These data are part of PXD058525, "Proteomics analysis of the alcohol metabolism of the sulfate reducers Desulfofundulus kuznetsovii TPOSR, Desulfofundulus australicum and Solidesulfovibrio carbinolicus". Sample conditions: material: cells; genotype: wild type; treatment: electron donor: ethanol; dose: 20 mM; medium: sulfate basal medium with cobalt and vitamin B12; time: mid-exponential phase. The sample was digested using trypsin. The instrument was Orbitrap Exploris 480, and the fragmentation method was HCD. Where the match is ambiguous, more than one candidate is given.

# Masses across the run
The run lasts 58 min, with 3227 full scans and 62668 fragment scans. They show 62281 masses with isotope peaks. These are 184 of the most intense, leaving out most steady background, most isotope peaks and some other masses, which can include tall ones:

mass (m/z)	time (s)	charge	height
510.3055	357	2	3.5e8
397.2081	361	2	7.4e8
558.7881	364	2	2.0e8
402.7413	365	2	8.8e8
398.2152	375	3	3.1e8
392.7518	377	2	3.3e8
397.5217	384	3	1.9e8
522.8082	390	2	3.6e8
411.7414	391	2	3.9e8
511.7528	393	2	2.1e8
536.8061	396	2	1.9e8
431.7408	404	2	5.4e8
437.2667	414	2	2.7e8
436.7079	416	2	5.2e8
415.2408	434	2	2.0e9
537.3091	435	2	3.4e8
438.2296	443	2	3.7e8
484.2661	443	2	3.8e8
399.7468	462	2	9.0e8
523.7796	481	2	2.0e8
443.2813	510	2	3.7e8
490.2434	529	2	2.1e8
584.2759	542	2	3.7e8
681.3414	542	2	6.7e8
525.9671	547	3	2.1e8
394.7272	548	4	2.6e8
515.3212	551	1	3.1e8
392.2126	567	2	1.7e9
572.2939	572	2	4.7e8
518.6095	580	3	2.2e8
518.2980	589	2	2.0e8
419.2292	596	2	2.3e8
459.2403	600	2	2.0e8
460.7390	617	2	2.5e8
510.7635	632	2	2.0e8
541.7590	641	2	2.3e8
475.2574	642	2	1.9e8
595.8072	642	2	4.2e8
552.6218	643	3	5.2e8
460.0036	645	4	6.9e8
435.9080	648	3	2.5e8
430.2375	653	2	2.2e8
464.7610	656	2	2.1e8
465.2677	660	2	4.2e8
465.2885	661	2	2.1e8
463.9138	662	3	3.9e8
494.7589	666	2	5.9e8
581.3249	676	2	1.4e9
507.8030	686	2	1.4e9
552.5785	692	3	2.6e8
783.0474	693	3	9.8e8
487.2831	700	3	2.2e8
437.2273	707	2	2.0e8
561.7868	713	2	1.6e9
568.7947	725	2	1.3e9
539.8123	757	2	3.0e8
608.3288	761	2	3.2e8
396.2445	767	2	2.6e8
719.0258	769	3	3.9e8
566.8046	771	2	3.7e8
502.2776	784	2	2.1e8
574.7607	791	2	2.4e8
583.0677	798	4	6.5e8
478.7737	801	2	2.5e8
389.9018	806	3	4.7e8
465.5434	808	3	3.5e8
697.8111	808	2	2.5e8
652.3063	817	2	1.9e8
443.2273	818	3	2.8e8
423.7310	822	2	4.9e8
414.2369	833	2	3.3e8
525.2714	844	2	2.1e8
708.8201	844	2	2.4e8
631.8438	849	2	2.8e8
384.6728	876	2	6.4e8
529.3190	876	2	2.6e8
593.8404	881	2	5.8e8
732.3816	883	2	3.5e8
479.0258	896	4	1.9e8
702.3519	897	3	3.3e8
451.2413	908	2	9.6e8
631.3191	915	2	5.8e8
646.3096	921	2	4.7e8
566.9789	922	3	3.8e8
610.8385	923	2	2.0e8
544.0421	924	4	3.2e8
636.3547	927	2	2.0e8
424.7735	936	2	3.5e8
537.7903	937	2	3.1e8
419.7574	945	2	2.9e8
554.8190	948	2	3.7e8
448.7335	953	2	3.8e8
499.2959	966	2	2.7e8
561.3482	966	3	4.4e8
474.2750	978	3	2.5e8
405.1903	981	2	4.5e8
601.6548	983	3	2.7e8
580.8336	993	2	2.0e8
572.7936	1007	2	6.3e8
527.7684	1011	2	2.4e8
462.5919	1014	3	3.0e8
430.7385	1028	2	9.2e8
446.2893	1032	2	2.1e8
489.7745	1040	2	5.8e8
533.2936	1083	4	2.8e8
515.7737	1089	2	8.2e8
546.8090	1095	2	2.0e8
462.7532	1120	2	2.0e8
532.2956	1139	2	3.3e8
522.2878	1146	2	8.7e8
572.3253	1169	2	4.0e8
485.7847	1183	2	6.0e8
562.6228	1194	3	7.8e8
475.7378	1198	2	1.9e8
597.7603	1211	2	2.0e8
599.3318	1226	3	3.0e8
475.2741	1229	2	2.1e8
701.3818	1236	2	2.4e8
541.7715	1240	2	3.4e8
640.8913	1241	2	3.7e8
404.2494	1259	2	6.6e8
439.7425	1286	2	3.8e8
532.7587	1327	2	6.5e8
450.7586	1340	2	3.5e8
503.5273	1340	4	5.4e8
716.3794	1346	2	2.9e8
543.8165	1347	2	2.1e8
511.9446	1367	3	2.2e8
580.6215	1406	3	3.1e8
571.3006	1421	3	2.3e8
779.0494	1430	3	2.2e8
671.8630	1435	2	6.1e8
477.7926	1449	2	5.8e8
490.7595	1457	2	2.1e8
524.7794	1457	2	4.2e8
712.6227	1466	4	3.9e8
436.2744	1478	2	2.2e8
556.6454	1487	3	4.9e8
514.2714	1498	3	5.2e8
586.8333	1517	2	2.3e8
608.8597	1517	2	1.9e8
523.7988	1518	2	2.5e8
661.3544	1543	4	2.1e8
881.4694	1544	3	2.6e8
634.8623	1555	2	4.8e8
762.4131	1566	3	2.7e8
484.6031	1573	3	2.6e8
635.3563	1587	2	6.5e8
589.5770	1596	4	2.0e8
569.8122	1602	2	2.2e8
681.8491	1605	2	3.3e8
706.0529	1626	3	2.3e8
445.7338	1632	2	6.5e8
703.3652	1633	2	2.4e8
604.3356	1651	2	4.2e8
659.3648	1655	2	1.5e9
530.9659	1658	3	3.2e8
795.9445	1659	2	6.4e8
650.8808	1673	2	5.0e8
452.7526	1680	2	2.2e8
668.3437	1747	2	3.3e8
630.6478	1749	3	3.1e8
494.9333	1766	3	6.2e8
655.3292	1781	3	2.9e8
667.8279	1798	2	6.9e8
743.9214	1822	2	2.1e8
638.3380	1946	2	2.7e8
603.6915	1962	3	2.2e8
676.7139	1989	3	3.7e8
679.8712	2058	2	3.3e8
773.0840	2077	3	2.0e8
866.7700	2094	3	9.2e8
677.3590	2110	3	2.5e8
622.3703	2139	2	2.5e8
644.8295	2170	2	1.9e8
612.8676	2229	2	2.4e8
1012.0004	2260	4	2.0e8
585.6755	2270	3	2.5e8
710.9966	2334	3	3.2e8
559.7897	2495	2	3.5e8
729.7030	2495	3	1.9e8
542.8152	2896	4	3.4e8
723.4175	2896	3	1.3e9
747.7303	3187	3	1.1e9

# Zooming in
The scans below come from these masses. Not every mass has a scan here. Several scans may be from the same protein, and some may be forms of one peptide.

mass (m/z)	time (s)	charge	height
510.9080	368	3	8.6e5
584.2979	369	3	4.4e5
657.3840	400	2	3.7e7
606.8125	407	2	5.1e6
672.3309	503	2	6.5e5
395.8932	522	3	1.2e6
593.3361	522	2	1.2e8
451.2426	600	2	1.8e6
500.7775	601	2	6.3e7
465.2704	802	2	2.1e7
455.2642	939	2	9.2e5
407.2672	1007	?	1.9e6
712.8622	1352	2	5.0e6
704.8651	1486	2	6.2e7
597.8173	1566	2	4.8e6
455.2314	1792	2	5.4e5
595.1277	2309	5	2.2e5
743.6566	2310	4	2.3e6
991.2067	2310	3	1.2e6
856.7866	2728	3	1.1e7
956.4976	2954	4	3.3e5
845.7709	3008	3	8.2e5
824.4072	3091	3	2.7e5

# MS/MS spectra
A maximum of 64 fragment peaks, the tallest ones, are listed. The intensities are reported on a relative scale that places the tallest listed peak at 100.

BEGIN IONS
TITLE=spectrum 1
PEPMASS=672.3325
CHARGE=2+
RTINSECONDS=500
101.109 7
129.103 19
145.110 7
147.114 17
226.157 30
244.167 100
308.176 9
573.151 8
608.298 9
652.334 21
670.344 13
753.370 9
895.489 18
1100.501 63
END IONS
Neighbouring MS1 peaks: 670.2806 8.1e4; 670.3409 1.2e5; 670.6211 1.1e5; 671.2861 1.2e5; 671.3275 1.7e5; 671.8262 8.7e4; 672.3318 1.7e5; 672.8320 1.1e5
Proposed sequence: MTDTPKPVDDPK (90%)
Protein: Sec-independent protein translocase protein TatC (tatC, A0A4P6HNJ1, Solidesulfovibrio carbinolicus)
Identified fragments:
y2	244.167
b10	1100.501
y2-H2O	226.157
y6-H2O	652.334
y1-H2O	129.103
y8	895.489
y1	147.114
y6	670.344
b7-H2O	753.370
immonium K	101.109

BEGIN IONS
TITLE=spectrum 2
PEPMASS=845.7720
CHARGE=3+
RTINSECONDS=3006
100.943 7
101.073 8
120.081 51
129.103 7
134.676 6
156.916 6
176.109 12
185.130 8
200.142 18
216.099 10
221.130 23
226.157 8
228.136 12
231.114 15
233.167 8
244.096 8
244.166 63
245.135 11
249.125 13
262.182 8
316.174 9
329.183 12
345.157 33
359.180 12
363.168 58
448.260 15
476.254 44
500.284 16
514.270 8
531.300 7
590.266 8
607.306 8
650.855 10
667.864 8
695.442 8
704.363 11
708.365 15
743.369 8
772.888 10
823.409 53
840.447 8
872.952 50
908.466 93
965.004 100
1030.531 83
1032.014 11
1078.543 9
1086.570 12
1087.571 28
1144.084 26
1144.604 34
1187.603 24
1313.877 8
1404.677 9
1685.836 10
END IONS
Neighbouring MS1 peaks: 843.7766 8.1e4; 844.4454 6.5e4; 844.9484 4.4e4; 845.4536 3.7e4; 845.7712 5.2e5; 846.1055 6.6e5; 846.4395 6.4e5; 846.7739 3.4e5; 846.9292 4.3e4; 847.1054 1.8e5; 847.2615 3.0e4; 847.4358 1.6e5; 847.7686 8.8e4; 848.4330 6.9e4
Proposed sequence: FTNLMLAVTEDLTDLSRDGAQPK (99%)
Protein: Uncharacterized protein (C3Y92_04595, A0A4P6HYW9, Solidesulfovibrio carbinolicus)
Identified fragments:
y18++	965.004
y17++	908.466
y19++	1030.531
y2	244.166
b3	363.168
y15++	823.409
immonium F	120.081
y16++	872.952
b4	476.254
b3-H2O	345.157
y21++	1144.084
y11	1187.603
a2	221.130
NL-CO internal	200.142
y5	500.284
a4	448.260
b2-H2O	231.114
y13++	708.365
b2	249.125
NL internal	228.136
y10	1086.570
NLM internal	359.180
TNL internal	329.183
LM internal	245.135
y12++	650.855
TN internal	216.099
y14++	772.888
MLA internal	316.174
y20-NH3++	1078.543
LA internal	185.130
b5-NH3	590.266
b5	607.306
immonium Q	101.073
DGA internal	244.096
y8-H2O	840.447
y2-H2O	226.157
y1-H2O	129.103

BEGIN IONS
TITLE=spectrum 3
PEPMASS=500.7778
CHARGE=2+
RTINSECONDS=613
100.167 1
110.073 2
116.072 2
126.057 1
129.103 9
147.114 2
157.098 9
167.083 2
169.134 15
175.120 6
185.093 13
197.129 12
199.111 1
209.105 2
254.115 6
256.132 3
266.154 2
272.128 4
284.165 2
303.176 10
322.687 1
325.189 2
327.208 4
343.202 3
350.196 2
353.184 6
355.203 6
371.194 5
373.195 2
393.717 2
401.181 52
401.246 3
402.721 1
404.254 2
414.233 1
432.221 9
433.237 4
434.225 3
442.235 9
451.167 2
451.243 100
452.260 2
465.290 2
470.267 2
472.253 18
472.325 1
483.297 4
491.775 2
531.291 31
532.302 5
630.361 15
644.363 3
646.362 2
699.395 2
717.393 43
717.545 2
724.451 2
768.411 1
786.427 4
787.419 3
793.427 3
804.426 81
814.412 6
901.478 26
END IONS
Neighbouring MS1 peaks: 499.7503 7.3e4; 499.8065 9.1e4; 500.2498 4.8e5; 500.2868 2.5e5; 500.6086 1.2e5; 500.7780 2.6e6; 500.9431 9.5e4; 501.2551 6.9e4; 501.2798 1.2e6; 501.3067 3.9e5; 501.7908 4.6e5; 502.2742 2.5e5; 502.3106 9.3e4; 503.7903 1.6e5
Proposed sequence: VPSSVVEQR (99%)
Protein: Trigger factor (tig, A0A4P6HLQ3, Solidesulfovibrio carbinolicus)
Identified fragments:
y8++	451.243
y7	804.426
y6	717.393
y4	531.291
y8	901.478
a2	169.134
y5	630.361
PS internal	185.093
b2	197.129
y2	303.176
PS-CO internal	157.098
y3	432.221
y8-H2O++	442.235
y1	175.120
b4-H2O	353.184
b4	371.194
a4	343.202
y6-H2O++	350.196
b5	470.267
PS-H2O internal	167.083
b3-H2O	266.154
b3	284.165
precursor-H2O++	491.775

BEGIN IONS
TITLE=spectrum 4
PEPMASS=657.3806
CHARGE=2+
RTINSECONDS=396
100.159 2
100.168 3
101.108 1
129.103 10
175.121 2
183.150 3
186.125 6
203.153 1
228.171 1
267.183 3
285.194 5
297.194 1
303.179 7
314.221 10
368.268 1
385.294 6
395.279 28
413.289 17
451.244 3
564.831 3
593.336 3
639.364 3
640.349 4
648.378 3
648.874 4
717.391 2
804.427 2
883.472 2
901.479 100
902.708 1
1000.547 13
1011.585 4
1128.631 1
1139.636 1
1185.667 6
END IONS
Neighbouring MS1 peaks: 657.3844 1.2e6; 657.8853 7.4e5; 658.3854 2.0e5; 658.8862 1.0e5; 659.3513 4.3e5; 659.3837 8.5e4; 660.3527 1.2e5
Relative to scan 3, this peptide measures about 313.21 Da heavier. The peaks in common include that scan's y1, y2, y6, y7, y8 and y8++.
Proposed sequence: KGKVPSSVVEQR (90%)
Protein: Trigger factor (tig, A0A4P6HLQ3, Solidesulfovibrio carbinolicus)
Identified fragments:
y8	901.479
b4-H2O	395.279
b4	413.289
y9	1000.547
b3	314.221
y2	303.179
y11	1185.667
b2	186.125
a4	385.294
GKV internal	285.194
precursor-NH3++	648.874
b10	1011.585
precursor-H2O++	648.378
y11++	593.336
y10++	564.831
y8++	451.244
y7	804.427
y1	175.121
y6	717.391
y8-H2O	883.472
b3-NH3	297.194
a1	101.108
KV internal	228.171

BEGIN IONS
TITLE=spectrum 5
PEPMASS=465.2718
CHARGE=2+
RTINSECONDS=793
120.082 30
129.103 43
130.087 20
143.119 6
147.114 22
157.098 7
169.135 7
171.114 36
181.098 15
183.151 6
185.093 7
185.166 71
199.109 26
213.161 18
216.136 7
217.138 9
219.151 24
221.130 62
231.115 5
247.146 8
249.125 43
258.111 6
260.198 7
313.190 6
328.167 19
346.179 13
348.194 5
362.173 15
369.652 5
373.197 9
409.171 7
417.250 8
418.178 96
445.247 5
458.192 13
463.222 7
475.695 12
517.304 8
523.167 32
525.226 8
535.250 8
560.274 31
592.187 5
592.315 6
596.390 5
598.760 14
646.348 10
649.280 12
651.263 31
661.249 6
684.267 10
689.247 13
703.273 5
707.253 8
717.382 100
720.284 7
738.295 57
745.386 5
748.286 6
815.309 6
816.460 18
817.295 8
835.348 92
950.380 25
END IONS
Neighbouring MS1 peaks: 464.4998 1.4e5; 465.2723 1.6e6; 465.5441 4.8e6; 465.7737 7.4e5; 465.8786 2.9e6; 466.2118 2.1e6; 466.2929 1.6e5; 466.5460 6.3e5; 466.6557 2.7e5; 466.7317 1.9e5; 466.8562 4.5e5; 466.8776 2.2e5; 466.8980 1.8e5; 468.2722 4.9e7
Proposed sequence: LVAEQELK (99%)
Protein: Uncharacterized protein (C3Y92_04595, A0A4P6HYW9, Solidesulfovibrio carbinolicus)
Identified fragments:
y6	717.382
a2	185.166
y1-H2O	129.103
y1	147.114
y1-NH3	130.087
b2	213.161
AEQE internal	458.192
y5	646.348
y4	517.304
y2	260.198

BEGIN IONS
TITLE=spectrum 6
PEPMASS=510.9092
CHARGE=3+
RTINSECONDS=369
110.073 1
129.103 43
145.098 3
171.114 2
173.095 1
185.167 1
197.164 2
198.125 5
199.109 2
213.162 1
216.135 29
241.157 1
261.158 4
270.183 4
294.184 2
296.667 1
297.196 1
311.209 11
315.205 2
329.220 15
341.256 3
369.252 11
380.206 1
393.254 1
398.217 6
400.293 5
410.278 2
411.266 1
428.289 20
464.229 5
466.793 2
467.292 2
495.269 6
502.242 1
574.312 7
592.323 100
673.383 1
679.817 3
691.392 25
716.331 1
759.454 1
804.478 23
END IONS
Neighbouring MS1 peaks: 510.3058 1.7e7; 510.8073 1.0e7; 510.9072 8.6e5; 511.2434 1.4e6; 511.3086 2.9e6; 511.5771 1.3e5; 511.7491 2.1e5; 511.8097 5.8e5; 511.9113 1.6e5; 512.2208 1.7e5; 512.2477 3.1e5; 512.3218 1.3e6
Proposed sequence: TADADAAAKDDGQGPK (60%)
Protein: Sec-independent protein translocase protein TatC (tatC, A0A4P6HNJ1, Solidesulfovibrio carbinolicus), if the peptide is right
Identified fragments:
y1-H2O	129.103
y14++	679.817
a2	145.098
b2	173.095
y7	716.331
Apparently also in the isolation window: SKLVPPHGGK, 2+, precursor 510.31. Ions: b2 216.135, y3 261.158, b3 329.220, y4 398.217, b4 428.289, y5 495.269, y6 592.323, y7 691.392, b7 759.454, y8 804.478

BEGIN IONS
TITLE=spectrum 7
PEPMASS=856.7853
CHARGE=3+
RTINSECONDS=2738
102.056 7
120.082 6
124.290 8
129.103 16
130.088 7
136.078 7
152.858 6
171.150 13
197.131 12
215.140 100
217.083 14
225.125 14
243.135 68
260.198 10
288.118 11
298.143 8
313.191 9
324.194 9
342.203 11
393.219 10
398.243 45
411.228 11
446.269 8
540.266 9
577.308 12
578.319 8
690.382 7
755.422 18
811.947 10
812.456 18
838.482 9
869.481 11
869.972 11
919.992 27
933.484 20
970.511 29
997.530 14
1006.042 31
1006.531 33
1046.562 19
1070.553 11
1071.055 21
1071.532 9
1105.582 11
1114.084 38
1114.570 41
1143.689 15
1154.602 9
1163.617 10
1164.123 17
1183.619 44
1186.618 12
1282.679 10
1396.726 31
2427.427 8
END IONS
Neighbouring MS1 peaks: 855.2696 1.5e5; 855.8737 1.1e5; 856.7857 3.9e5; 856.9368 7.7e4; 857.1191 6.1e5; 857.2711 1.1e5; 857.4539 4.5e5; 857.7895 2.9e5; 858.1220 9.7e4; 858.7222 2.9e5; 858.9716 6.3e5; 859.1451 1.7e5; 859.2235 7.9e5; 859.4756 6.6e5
Proposed sequence: EIVSEATTDLINVHINEIMGELK (99%)
Protein: Trigger factor (tig, A0A4P6HLQ3, Solidesulfovibrio carbinolicus)
Identified fragments:
a2	215.140
b2	243.135
y10	1183.619
y20++	1114.084
y18++	1006.042
y12	1396.726
y17++	970.511
y16++	919.992
y19++ M+1	1071.055
y8	933.484
y9	1046.562
y14++ M+1	812.456
y13++	755.422
y21++ M+1	1164.123
y1-H2O	129.103
y18-NH3++	997.530
SE internal	217.083
b2-H2O	225.125
y5	577.308
b3	342.203
y15++	869.481
y19++	1070.553
b4-H2O	411.228
SEA internal	288.118
y21++	1163.617
y2	260.198
y11	1282.679
y14++	811.947
b5-H2O	540.266
b3-H2O	324.194
b11-H2O	1154.602
y4	446.269
y1-NH3	130.088
y6	690.382
a1	102.056

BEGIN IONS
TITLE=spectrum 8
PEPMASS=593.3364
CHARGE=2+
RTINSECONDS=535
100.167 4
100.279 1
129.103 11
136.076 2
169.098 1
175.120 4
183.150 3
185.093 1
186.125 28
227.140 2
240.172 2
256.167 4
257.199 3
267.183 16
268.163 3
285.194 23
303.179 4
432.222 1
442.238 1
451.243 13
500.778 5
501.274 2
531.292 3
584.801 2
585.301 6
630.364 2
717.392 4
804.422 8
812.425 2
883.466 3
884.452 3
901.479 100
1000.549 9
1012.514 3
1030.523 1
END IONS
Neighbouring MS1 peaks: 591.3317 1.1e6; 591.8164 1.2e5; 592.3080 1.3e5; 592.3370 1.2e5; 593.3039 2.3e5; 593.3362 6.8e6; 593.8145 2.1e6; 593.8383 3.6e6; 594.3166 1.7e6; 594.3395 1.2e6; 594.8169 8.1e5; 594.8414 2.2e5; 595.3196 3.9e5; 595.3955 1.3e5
Against scan 4, this peptide measures about 128.09 Da lighter. Shared peaks include that scan's y1, y2, y6, y7, y8, y8++ and y9. Moved by the same mass, divided by the ion's charge: that scan's b4 to 285.194 (b3 here), y10++ to 500.778 (y9++ here).
Proposed sequence: GKVPSSVVEQR (99%)
Protein: Trigger factor (tig, A0A4P6HLQ3, Solidesulfovibrio carbinolicus)
Identified fragments:
y8	901.479
b2	186.125
b3	285.194
b3-H2O	267.183
y8++	451.243
y9	1000.549
y7	804.422
y9++	500.778
y6	717.392
y2	303.179
y1	175.120
a3	257.199
y8-H2O	883.466
y4	531.292
y8-NH3	884.452
y5	630.364
y3	432.222
b2-NH3	169.098
PS internal	185.093
y8-H2O++	442.238

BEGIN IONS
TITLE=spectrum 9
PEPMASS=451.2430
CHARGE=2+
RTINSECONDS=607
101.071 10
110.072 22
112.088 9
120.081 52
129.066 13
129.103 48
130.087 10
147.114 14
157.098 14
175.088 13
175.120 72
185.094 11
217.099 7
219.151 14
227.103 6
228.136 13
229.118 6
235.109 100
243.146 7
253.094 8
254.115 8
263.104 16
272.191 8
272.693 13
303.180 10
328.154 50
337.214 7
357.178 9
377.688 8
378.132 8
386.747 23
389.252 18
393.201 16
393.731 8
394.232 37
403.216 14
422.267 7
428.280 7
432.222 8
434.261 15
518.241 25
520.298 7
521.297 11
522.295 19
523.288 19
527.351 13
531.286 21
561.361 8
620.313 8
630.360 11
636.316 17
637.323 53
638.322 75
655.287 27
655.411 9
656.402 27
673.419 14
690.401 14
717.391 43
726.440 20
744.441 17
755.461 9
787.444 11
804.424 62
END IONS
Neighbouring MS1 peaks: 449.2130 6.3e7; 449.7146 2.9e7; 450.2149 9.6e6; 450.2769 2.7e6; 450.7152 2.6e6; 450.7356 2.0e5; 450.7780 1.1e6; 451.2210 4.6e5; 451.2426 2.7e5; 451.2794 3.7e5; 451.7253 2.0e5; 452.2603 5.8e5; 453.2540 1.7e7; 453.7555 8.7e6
Relative to scan 3, this peptide measures about 99.07 Da lighter. Recurring here: scan 3's y1, y2, y3, y4, y5, y6 and y7. Shifted by that mass: scan 3's b3 to 185.094 (b2 here).
Proposed sequence: PSSVVEQR (99%)
Protein: Trigger factor (tig, A0A4P6HLQ3, Solidesulfovibrio carbinolicus)
Identified fragments:
y1	175.120
y7	804.424
y6	717.391
y4	531.286
a2	157.098
b2	185.094
y5	630.360
immonium Q	101.071
y2	303.180
immonium R-NH3	112.088
VEQ internal	357.178
y3	432.222
b3-H2O	254.115

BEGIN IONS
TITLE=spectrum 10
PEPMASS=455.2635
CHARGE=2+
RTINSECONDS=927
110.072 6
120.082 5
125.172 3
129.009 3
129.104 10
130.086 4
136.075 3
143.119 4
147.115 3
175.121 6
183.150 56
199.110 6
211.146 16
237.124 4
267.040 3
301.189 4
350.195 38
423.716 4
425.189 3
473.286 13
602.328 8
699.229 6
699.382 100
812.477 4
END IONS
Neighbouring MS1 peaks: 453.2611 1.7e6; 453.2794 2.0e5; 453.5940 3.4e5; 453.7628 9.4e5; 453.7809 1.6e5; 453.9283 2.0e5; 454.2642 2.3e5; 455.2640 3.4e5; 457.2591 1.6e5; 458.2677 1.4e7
Proposed sequence: PLPENIAR (99%)
Protein: Uncharacterized protein (C3Y92_04595, A0A4P6HYW9, Solidesulfovibrio carbinolicus)
Identified fragments:
y6	699.382
a2	183.150
y6++	350.195
b2	211.146
y4	473.286
y5	602.328
y1	175.121
y7	812.477

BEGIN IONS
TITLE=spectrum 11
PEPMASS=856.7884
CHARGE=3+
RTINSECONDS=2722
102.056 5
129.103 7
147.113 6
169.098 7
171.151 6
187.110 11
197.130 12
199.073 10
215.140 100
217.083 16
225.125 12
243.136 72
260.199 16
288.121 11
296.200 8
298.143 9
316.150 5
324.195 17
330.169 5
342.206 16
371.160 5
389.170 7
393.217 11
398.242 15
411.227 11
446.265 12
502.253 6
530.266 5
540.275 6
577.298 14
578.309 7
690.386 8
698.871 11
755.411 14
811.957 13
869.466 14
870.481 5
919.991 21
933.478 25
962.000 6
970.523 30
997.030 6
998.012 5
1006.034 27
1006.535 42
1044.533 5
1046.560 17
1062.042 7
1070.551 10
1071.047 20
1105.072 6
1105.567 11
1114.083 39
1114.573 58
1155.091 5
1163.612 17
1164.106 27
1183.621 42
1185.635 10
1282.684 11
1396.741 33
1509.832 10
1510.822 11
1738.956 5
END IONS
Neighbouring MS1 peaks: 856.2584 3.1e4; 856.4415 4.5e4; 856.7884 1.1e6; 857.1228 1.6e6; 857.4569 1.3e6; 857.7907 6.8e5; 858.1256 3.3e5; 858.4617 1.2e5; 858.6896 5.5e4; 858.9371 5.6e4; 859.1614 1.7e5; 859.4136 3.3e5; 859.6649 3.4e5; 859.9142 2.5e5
The same precursor as scan 7 and at about the same time. Recurring here: that scan's y14++, y15++, y16++, y17++, y18++, y19++, y20++ and y21++.
Proposed sequence: EIVSEATTDLINVHINEIMGELK (99%)
Protein: Trigger factor (tig, A0A4P6HLQ3, Solidesulfovibrio carbinolicus)
Identified fragments:
a2	215.140
b2	243.136
y10	1183.621
y18++ M+1	1006.535
y20++	1114.083
y12	1396.741
y17++	970.523
y18++	1006.034
y21++ M+1	1164.106
y8	933.478
y16++	919.991
y19++ M+1	1071.047
y9	1046.560
y21++	1163.612
b3-H2O	324.195
SE internal	217.083
y2	260.199
b3	342.206
y5	577.298
y13++	755.411
y15++	869.466
y14++	811.957
y4	446.265
b2-H2O	225.125
y20-NH3++	1105.567
y13 M+1	1510.822
VS internal	187.110
y12++	698.871
SEA internal	288.121
b4-H2O	411.227
y11	1282.684
y13	1509.832
y19++	1070.551
SE-H2O internal	199.073
VSE-H2O internal	298.143
y6	690.386
SEAT internal	389.170
b19++	1062.042
y1-H2O	129.103
VS-H2O internal	169.098
y1	147.113
y18-H2O++	997.030
y17-NH3++	962.000
y20-H2O++	1105.072
b5-H2O	540.275
TDL internal	330.169
b21++	1155.091
a1	102.056
VSE internal	316.150

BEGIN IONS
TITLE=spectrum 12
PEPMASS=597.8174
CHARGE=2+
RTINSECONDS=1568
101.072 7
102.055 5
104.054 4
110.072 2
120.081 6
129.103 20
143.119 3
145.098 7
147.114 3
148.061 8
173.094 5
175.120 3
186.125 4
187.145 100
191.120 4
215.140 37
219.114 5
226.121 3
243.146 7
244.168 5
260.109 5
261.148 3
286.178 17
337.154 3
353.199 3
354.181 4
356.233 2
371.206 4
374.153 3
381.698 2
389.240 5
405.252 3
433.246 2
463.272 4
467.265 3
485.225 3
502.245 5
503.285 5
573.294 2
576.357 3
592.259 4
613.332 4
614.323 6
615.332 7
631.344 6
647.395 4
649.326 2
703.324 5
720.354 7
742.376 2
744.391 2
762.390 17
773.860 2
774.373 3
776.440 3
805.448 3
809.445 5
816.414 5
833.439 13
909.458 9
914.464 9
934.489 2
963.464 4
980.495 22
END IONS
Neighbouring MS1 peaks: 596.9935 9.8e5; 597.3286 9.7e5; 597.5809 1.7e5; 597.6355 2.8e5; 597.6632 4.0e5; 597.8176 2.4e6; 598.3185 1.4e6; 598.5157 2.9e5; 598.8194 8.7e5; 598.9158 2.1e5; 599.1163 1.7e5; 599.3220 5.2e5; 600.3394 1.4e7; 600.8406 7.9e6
Proposed sequence: TIAFMQNKIE (99%)
Protein: Uncharacterized protein (C3Y92_04595, A0A4P6HYW9, Solidesulfovibrio carbinolicus)
Identified fragments:
a2	187.145
b2	215.140
y8	980.495
y6	762.390
b3	286.178
y7	909.458
y1	148.061
NK internal	243.146
immonium Q	101.072
y5	631.344
y5-NH3	614.323
immonium F	120.081
MQNK internal	502.245
y4	503.285
y3	389.240
AF internal	219.114
immonium E	102.055
MQ internal	260.109
QNK internal	371.206
y5-H2O	613.332
AF-CO internal	191.120
immonium M	104.054
y8-NH3	963.464
MQN internal	374.153
y2	261.148
a4	405.252
NKI internal	356.233
b4	433.246
y6++	381.698
b8	934.489

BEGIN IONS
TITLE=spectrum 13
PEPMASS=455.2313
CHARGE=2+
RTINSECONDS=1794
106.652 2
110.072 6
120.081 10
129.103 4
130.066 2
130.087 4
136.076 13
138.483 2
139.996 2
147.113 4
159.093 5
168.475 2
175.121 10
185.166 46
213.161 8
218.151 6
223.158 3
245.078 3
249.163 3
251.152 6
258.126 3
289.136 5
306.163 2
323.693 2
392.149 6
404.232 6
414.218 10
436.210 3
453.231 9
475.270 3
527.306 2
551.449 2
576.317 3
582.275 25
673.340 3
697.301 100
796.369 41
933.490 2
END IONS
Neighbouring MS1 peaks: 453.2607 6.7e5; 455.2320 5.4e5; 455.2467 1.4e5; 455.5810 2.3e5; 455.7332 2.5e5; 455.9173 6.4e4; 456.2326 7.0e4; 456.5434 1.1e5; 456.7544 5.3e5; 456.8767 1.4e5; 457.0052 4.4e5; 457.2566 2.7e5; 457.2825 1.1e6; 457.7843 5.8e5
Proposed sequence: unknown

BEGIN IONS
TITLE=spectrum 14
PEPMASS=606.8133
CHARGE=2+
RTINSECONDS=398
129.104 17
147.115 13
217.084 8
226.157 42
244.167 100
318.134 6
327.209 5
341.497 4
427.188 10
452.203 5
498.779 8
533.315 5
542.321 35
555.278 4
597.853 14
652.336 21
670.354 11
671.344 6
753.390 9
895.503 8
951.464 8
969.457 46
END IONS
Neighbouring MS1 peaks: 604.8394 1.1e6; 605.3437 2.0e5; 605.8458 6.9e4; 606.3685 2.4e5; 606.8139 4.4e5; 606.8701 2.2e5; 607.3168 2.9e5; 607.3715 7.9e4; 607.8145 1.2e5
Against scan 1, the neutral mass is about 131.04 Da lighter. The peaks in common include that scan's y1, y2, y6 and y8. Moved by the same mass: scan 1's b10 to 969.457 (b9 here).
Proposed sequence: TDTPKPVDDPK (99%)
Protein: Sec-independent protein translocase protein TatC (tatC, A0A4P6HNJ1, Solidesulfovibrio carbinolicus)
Identified fragments:
y2	244.167
b9	969.457
y2-H2O	226.157
y6-H2O	652.336
y1-H2O	129.104
y1	147.115
y6	670.354
PVDD internal	427.188
y8	895.503
b9-H2O	951.464
b2	217.084
y9++	498.779
b3	318.134
TPK internal	327.209
y5-H2O	555.278

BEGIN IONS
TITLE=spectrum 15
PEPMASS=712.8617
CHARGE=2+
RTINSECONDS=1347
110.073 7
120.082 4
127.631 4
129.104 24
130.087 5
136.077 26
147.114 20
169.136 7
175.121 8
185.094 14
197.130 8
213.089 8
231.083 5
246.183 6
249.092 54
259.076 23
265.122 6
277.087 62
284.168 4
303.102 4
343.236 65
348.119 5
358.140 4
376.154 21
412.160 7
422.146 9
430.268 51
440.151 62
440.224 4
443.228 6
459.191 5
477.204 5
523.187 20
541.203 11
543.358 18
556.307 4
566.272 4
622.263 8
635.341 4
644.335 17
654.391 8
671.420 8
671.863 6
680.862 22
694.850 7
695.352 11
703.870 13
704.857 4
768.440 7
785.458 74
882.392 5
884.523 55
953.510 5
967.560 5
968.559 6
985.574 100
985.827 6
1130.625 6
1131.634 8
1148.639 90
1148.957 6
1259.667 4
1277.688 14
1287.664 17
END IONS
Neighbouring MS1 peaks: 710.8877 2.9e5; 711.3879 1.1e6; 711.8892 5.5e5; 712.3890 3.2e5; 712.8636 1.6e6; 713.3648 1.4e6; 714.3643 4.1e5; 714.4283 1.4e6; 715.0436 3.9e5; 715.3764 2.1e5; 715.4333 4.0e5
Proposed sequence: M(+15.99)EYTVNQLSPVK (99%)
Protein: Trigger factor (tig, A0A4P6HLQ3, Solidesulfovibrio carbinolicus)
Identified fragments:
y9	985.574
y10	1148.639
y7	785.458
y3	343.236
b3	440.151
b2	277.087
y8	884.523
a2	249.092
y4	430.268
immonium Y	136.077
y1-H2O	129.104
b2-H2O	259.076
precursor-CH4SO++	680.862
b3-CH4SO	376.154
b4-H2O	523.187
y1	147.114
y5	543.358
y11	1277.688
SP internal	185.094
b4	541.203
b3-H2O	422.146
b2-CH4SO	213.089
y6	671.420
b5-H2O	622.263
PV internal	197.130
y6-NH3	654.391
a3	412.160
PV-CO internal	169.136
y2	246.183
TVNQ internal	443.228
YT internal	265.122
y9-H2O M+1	968.559
y10-H2O	1130.625
y1-NH3	130.087
y9-H2O	967.560
b4-CH4SO	477.204
y11-H2O	1259.667

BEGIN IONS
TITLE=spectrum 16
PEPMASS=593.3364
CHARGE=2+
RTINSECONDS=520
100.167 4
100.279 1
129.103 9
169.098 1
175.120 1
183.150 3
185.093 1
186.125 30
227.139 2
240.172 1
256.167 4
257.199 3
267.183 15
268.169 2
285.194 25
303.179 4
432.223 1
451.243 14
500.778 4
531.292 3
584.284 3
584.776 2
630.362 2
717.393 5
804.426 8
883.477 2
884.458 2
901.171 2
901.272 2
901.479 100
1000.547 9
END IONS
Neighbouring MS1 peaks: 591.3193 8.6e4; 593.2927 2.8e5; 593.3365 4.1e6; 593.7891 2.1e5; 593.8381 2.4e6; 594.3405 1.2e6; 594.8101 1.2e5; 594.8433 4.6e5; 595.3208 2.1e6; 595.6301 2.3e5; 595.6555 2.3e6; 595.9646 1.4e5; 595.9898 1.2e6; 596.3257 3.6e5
Same precursor as scan 8 and at about the same time. Recurring here: scan 8's y4, y5, y6, y7, y8, y8++, y9 and y9++.
Proposed sequence: GKVPSSVVEQR (99%)
Protein: Trigger factor (tig, A0A4P6HLQ3, Solidesulfovibrio carbinolicus)
Identified fragments:
y8	901.479
b2	186.125
b3	285.194
b3-H2O	267.183
y8++	451.243
y9	1000.547
y7	804.426
y6	717.393
y9++	500.778
y2	303.179
a3	257.199
y4	531.292
b3-NH3	268.169
y8-NH3	884.458
y5	630.362
y1	175.120
b2-NH3	169.098
y3	432.223
PS internal	185.093

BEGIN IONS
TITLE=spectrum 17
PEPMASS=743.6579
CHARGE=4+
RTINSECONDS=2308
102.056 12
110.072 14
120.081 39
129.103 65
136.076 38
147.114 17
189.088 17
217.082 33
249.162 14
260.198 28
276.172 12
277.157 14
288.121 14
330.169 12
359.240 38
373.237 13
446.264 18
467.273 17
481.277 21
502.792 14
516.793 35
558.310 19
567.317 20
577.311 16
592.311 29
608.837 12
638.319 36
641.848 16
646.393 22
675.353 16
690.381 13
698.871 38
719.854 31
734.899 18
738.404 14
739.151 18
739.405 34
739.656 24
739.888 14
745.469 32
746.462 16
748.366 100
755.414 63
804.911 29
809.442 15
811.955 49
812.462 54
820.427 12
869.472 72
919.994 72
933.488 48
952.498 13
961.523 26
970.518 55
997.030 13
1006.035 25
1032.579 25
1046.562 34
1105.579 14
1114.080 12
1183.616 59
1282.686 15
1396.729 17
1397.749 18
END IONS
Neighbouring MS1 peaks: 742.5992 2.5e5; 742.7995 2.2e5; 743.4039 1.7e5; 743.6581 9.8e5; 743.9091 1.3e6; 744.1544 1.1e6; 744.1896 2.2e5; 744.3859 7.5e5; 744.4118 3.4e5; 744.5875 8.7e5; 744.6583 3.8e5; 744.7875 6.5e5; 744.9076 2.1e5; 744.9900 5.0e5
Compared with scan 11, this peptide measures about 403.26 Da heavier. Recurring here: that scan's y12++, y13++, y14++, y15++, y16++, y17++, y18++ and y20++. Moved by the same mass: that scan's b2 to 646.393 (b5 here), b3 to 745.469 (b6 here).
Proposed sequence: FKKEIVSEATTDLINVHINEIMGELK (99%)
Protein: Trigger factor (tig, A0A4P6HLQ3, Solidesulfovibrio carbinolicus)
Identified fragments:
y15++	869.472
y16++	919.994
y1-H2O	129.103
y13++	755.414
y10	1183.616
y17++	970.518
y14++ M+1	812.462
y14++	811.955
y8	933.488
immonium F	120.081
y12++	698.871
b9++	516.793
precursor-NH3++++	739.405
y9	1046.562
SE internal	217.082
b6	745.469
y10++	592.311
y2	260.198
b8	961.523
y18++	1006.035
b9	1032.579
precursor-NH3++++ M+1	739.656
b5	646.393
b8++	481.277
b10++	567.317
b10-H2O++	558.310
y4	446.264
precursor-H2O++++	739.151
y1	147.114
y12	1396.729
SE-CO internal	189.088
b12++	675.353
y5	577.311
y11++	641.848
y11	1282.686
b6+++	249.162
SEA internal	288.121
immonium H	110.072
y20-NH3++	1105.579
y6	690.381
y18-H2O++	997.030
b6++	373.237
TDL internal	330.169
b2	276.172
y20++	1114.080
b11-H2O++	608.837
immonium E	102.056

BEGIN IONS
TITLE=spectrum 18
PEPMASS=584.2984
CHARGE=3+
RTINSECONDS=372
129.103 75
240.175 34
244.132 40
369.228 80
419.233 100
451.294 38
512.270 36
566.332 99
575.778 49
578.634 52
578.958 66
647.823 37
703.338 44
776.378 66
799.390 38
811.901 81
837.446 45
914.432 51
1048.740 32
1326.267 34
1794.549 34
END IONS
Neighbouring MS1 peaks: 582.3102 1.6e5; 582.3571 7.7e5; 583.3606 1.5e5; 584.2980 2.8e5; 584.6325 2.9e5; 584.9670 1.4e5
Proposed sequence: KAEQEAAADGGPKEPPR (90%)
Protein: Sec-independent protein translocase protein TatC (tatC, A0A4P6HNJ1, Solidesulfovibrio carbinolicus)
Identified fragments:
y8++	419.233
y16++	811.901
y3	369.228
y15++	776.378
precursor-NH3+++	578.634
b9	914.432
y8	837.446
y14-NH3++	703.338
b8	799.390
y13++	647.823
y10++	512.270

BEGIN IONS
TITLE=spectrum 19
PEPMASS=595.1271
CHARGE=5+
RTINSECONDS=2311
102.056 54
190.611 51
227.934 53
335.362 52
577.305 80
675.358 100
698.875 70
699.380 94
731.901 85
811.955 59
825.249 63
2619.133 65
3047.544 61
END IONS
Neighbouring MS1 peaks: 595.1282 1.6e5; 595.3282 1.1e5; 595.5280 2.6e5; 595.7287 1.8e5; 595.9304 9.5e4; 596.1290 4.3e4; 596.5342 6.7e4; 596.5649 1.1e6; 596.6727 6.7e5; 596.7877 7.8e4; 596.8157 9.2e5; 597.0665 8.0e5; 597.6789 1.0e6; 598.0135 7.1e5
Same neutral mass as scan 17, at another charge and at about the same time. Shared peaks include that scan's b12++, y5, y12++ and y14++.
Proposed sequence: FKKEIVSEATTDLINVHINEIMGELK (60%)
Protein: Trigger factor (tig, A0A4P6HLQ3, Solidesulfovibrio carbinolicus), if the peptide is right
Identified fragments:
b12++	675.358
y12++ M+1	699.380
b13++	731.901
y5	577.305
y12++	698.875
y14++	811.955
immonium E	102.056

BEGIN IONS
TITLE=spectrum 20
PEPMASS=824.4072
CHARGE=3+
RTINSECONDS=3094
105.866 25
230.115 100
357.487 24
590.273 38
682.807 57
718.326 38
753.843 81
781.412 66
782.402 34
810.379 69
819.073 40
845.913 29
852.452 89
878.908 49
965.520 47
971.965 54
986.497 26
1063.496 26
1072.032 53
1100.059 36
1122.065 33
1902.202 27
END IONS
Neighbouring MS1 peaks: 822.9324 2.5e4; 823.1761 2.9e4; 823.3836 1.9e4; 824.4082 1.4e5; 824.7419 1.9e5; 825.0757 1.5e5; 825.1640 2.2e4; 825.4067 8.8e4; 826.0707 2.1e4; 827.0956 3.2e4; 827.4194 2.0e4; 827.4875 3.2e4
Proposed sequence: TQVTVSVPAEEANAALASAVAMFR and a calcium ion in place of two protons (+37.947 Da), position not fixed by the fragments (40%)
Protein: Trigger factor (tig, A0A4P6HLQ3, Solidesulfovibrio carbinolicus), if the peptide is right
Identified fragments:
b2	230.115
y8	852.452
y7	781.412
y19++	971.965
y21++	1072.032
y17++	878.908
y9	965.520
y21-NH3++	1063.496

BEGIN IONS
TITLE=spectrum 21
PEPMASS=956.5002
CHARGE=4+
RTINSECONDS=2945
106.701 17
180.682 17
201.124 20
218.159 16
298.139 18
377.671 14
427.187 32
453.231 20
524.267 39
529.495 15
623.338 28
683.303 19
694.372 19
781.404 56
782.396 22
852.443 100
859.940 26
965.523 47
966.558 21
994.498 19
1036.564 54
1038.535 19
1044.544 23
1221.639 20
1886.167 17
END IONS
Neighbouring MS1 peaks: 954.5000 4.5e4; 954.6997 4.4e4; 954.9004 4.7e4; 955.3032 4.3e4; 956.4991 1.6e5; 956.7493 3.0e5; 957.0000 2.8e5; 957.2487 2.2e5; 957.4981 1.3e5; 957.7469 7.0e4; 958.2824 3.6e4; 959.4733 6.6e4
Proposed sequence: MEYTVNQLSPVKTQVTVSVPAEEANAALASAVAMFR (90%)
Protein: Trigger factor (tig, A0A4P6HLQ3, Solidesulfovibrio carbinolicus)
Identified fragments:
y8	852.443
y7	781.404
y10	1036.564
y9	965.523
y4	524.267
PAEE internal	427.187
y5	623.338
b15++	859.940
b19-NH3++	1044.544
y3	453.231
y12	1221.639
TV internal	201.124
y6	694.372
PAE internal	298.139

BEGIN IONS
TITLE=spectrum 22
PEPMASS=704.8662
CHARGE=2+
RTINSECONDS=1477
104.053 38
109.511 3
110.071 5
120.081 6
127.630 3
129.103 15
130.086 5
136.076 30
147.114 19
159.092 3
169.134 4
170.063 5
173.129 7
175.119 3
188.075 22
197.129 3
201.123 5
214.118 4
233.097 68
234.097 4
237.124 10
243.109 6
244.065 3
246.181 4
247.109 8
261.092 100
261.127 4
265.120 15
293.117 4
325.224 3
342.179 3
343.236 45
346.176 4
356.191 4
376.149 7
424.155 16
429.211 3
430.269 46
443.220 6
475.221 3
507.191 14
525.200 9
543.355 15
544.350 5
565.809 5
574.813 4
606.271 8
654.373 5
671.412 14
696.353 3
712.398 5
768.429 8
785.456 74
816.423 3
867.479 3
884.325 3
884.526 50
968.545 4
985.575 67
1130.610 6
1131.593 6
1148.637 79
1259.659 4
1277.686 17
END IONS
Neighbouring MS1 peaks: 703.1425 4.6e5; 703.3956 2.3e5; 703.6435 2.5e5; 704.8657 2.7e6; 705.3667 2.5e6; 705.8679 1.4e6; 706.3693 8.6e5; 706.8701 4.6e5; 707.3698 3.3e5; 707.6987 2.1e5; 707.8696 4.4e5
Against scan 15, the neutral mass is about 15.99 Da lighter. Recurring here: scan 15's y4, y5, y6, y7, y8, y9, y10 and y11. Moved by the same mass: scan 15's b2 to 261.092, b3 to 424.155, b4 to 525.200.
Proposed sequence: MEYTVNQLSPVK (99%)
Protein: Trigger factor (tig, A0A4P6HLQ3, Solidesulfovibrio carbinolicus)
Identified fragments:
b2	261.092
y10	1148.637
y7	785.456
a2	233.097
y9	985.575
y8	884.526
y4	430.269
y3	343.236
immonium M	104.053
immonium Y	136.076
y1	147.114
y11	1277.686
b3	424.155
y5	543.355
y1-H2O	129.103
YT internal	265.120
b4-H2O	507.191
y6	671.412
YT-CO internal	237.124
b4	525.200
YT-H2O internal	247.109
y7-NH3	768.429
TV-CO internal	173.129
NQ internal	243.109
y1-NH3	130.086
TV internal	201.123
y2	246.181
y9-NH3	968.545
VN internal	214.118
EY internal	293.117
PV-CO internal	169.134
precursor-NH3++	696.353
PV internal	197.129
VNQ internal	342.179
y3-H2O	325.224

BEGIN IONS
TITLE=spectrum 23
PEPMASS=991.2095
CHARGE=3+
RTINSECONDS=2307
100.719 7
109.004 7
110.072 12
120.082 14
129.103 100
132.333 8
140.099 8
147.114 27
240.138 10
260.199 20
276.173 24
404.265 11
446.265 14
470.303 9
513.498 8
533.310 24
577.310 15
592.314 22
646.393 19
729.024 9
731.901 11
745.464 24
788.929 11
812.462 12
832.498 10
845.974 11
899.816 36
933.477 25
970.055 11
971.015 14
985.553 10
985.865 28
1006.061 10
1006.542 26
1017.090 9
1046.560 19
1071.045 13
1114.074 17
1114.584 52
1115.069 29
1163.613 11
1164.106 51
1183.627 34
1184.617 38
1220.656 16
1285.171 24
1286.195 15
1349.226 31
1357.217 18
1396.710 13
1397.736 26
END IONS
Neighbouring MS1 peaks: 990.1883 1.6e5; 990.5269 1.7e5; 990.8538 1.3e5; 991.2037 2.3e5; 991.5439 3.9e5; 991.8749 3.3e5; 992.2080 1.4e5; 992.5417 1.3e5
The same neutral mass as scan 17, at another charge and at about the same time. Recurring here: that scan's y2, y4, y5, y8, y9, y10, y10++ and y20++.
Proposed sequence: FKKEIVSEATTDLINVHINEIMGELK (99%)
Protein: Trigger factor (tig, A0A4P6HLQ3, Solidesulfovibrio carbinolicus)
Identified fragments:
y1-H2O	129.103
y10	1183.627
y1	147.114
y8	933.477
b2	276.173
b6	745.464
b4	533.310
y10++	592.314
y2	260.199
y9	1046.560
b5	646.393
y20++	1114.074
y5	577.310
y4	446.265
immonium F	120.082
immonium H	110.072
b13++	731.901
y21++	1163.613
b3	404.265
b7	832.498
KEIV internal	470.303

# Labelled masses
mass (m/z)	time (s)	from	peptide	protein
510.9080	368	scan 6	TADADAAAKDDGQGPK (uncertain)	tatC, if the peptide is right
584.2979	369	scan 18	KAEQEAAADGGPKEPPR	tatC
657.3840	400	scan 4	KGKVPSSVVEQR	tig
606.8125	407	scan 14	TDTPKPVDDPK	tatC
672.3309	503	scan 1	MTDTPKPVDDPK	tatC
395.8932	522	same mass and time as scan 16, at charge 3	GKVPSSVVEQR	tig
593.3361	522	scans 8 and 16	GKVPSSVVEQR	tig
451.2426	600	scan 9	PSSVVEQR	tig
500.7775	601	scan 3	VPSSVVEQR	tig
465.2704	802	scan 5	LVAEQELK	Uncharacterized protein (A0A4P6HYW9)
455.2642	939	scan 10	PLPENIAR	Uncharacterized protein (A0A4P6HYW9)
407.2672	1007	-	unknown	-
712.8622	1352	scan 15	M(+15.99)EYTVNQLSPVK	tig
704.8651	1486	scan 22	MEYTVNQLSPVK	tig
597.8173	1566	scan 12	TIAFMQNKIE	Uncharacterized protein (A0A4P6HYW9)
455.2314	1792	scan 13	unknown	-
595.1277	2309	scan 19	FKKEIVSEATTDLINVHINEIMGELK (uncertain)	tig, if the peptide is right
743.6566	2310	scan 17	FKKEIVSEATTDLINVHINEIMGELK	tig
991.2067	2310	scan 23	FKKEIVSEATTDLINVHINEIMGELK	tig
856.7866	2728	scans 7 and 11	EIVSEATTDLINVHINEIMGELK	tig
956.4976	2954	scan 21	MEYTVNQLSPVKTQVTVSVPAEEANAALASAVAMFR	tig
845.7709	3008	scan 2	FTNLMLAVTEDLTDLSRDGAQPK	Uncharacterized protein (A0A4P6HYW9)
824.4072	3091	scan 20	TQVTVSVPAEEANAALASAVAMFR, carrying a calcium ion in place of two protons (+37.947 Da) at an undetermined site (only a guess)	tig, if the peptide is right

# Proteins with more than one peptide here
- Scans 1, 14 and 18: 3 peptides of Sec-independent protein translocase protein TatC (tatC, A0A4P6HNJ1, Solidesulfovibrio carbinolicus). These scans cover residues 1-12 and 290-306 of its 391 residues. Scan 6 may belong here too.
- Scans 2, 5, 10 and 12: 4 peptides of Uncharacterized protein (C3Y92_04595, A0A4P6HYW9, Solidesulfovibrio carbinolicus). These scans cover residues 2-9, 41-48, 132-154 and 160-169 of its 169 residues.
- Scans 3, 4, 7, 8, 9, 11, 15, 16, 17, 21, 22 and 23: 8 peptides of Trigger factor (tig, A0A4P6HLQ3, Solidesulfovibrio carbinolicus). These scans cover residues 1-36 and 46-83 of its 440 residues. Scans 19 and 20 may belong here too.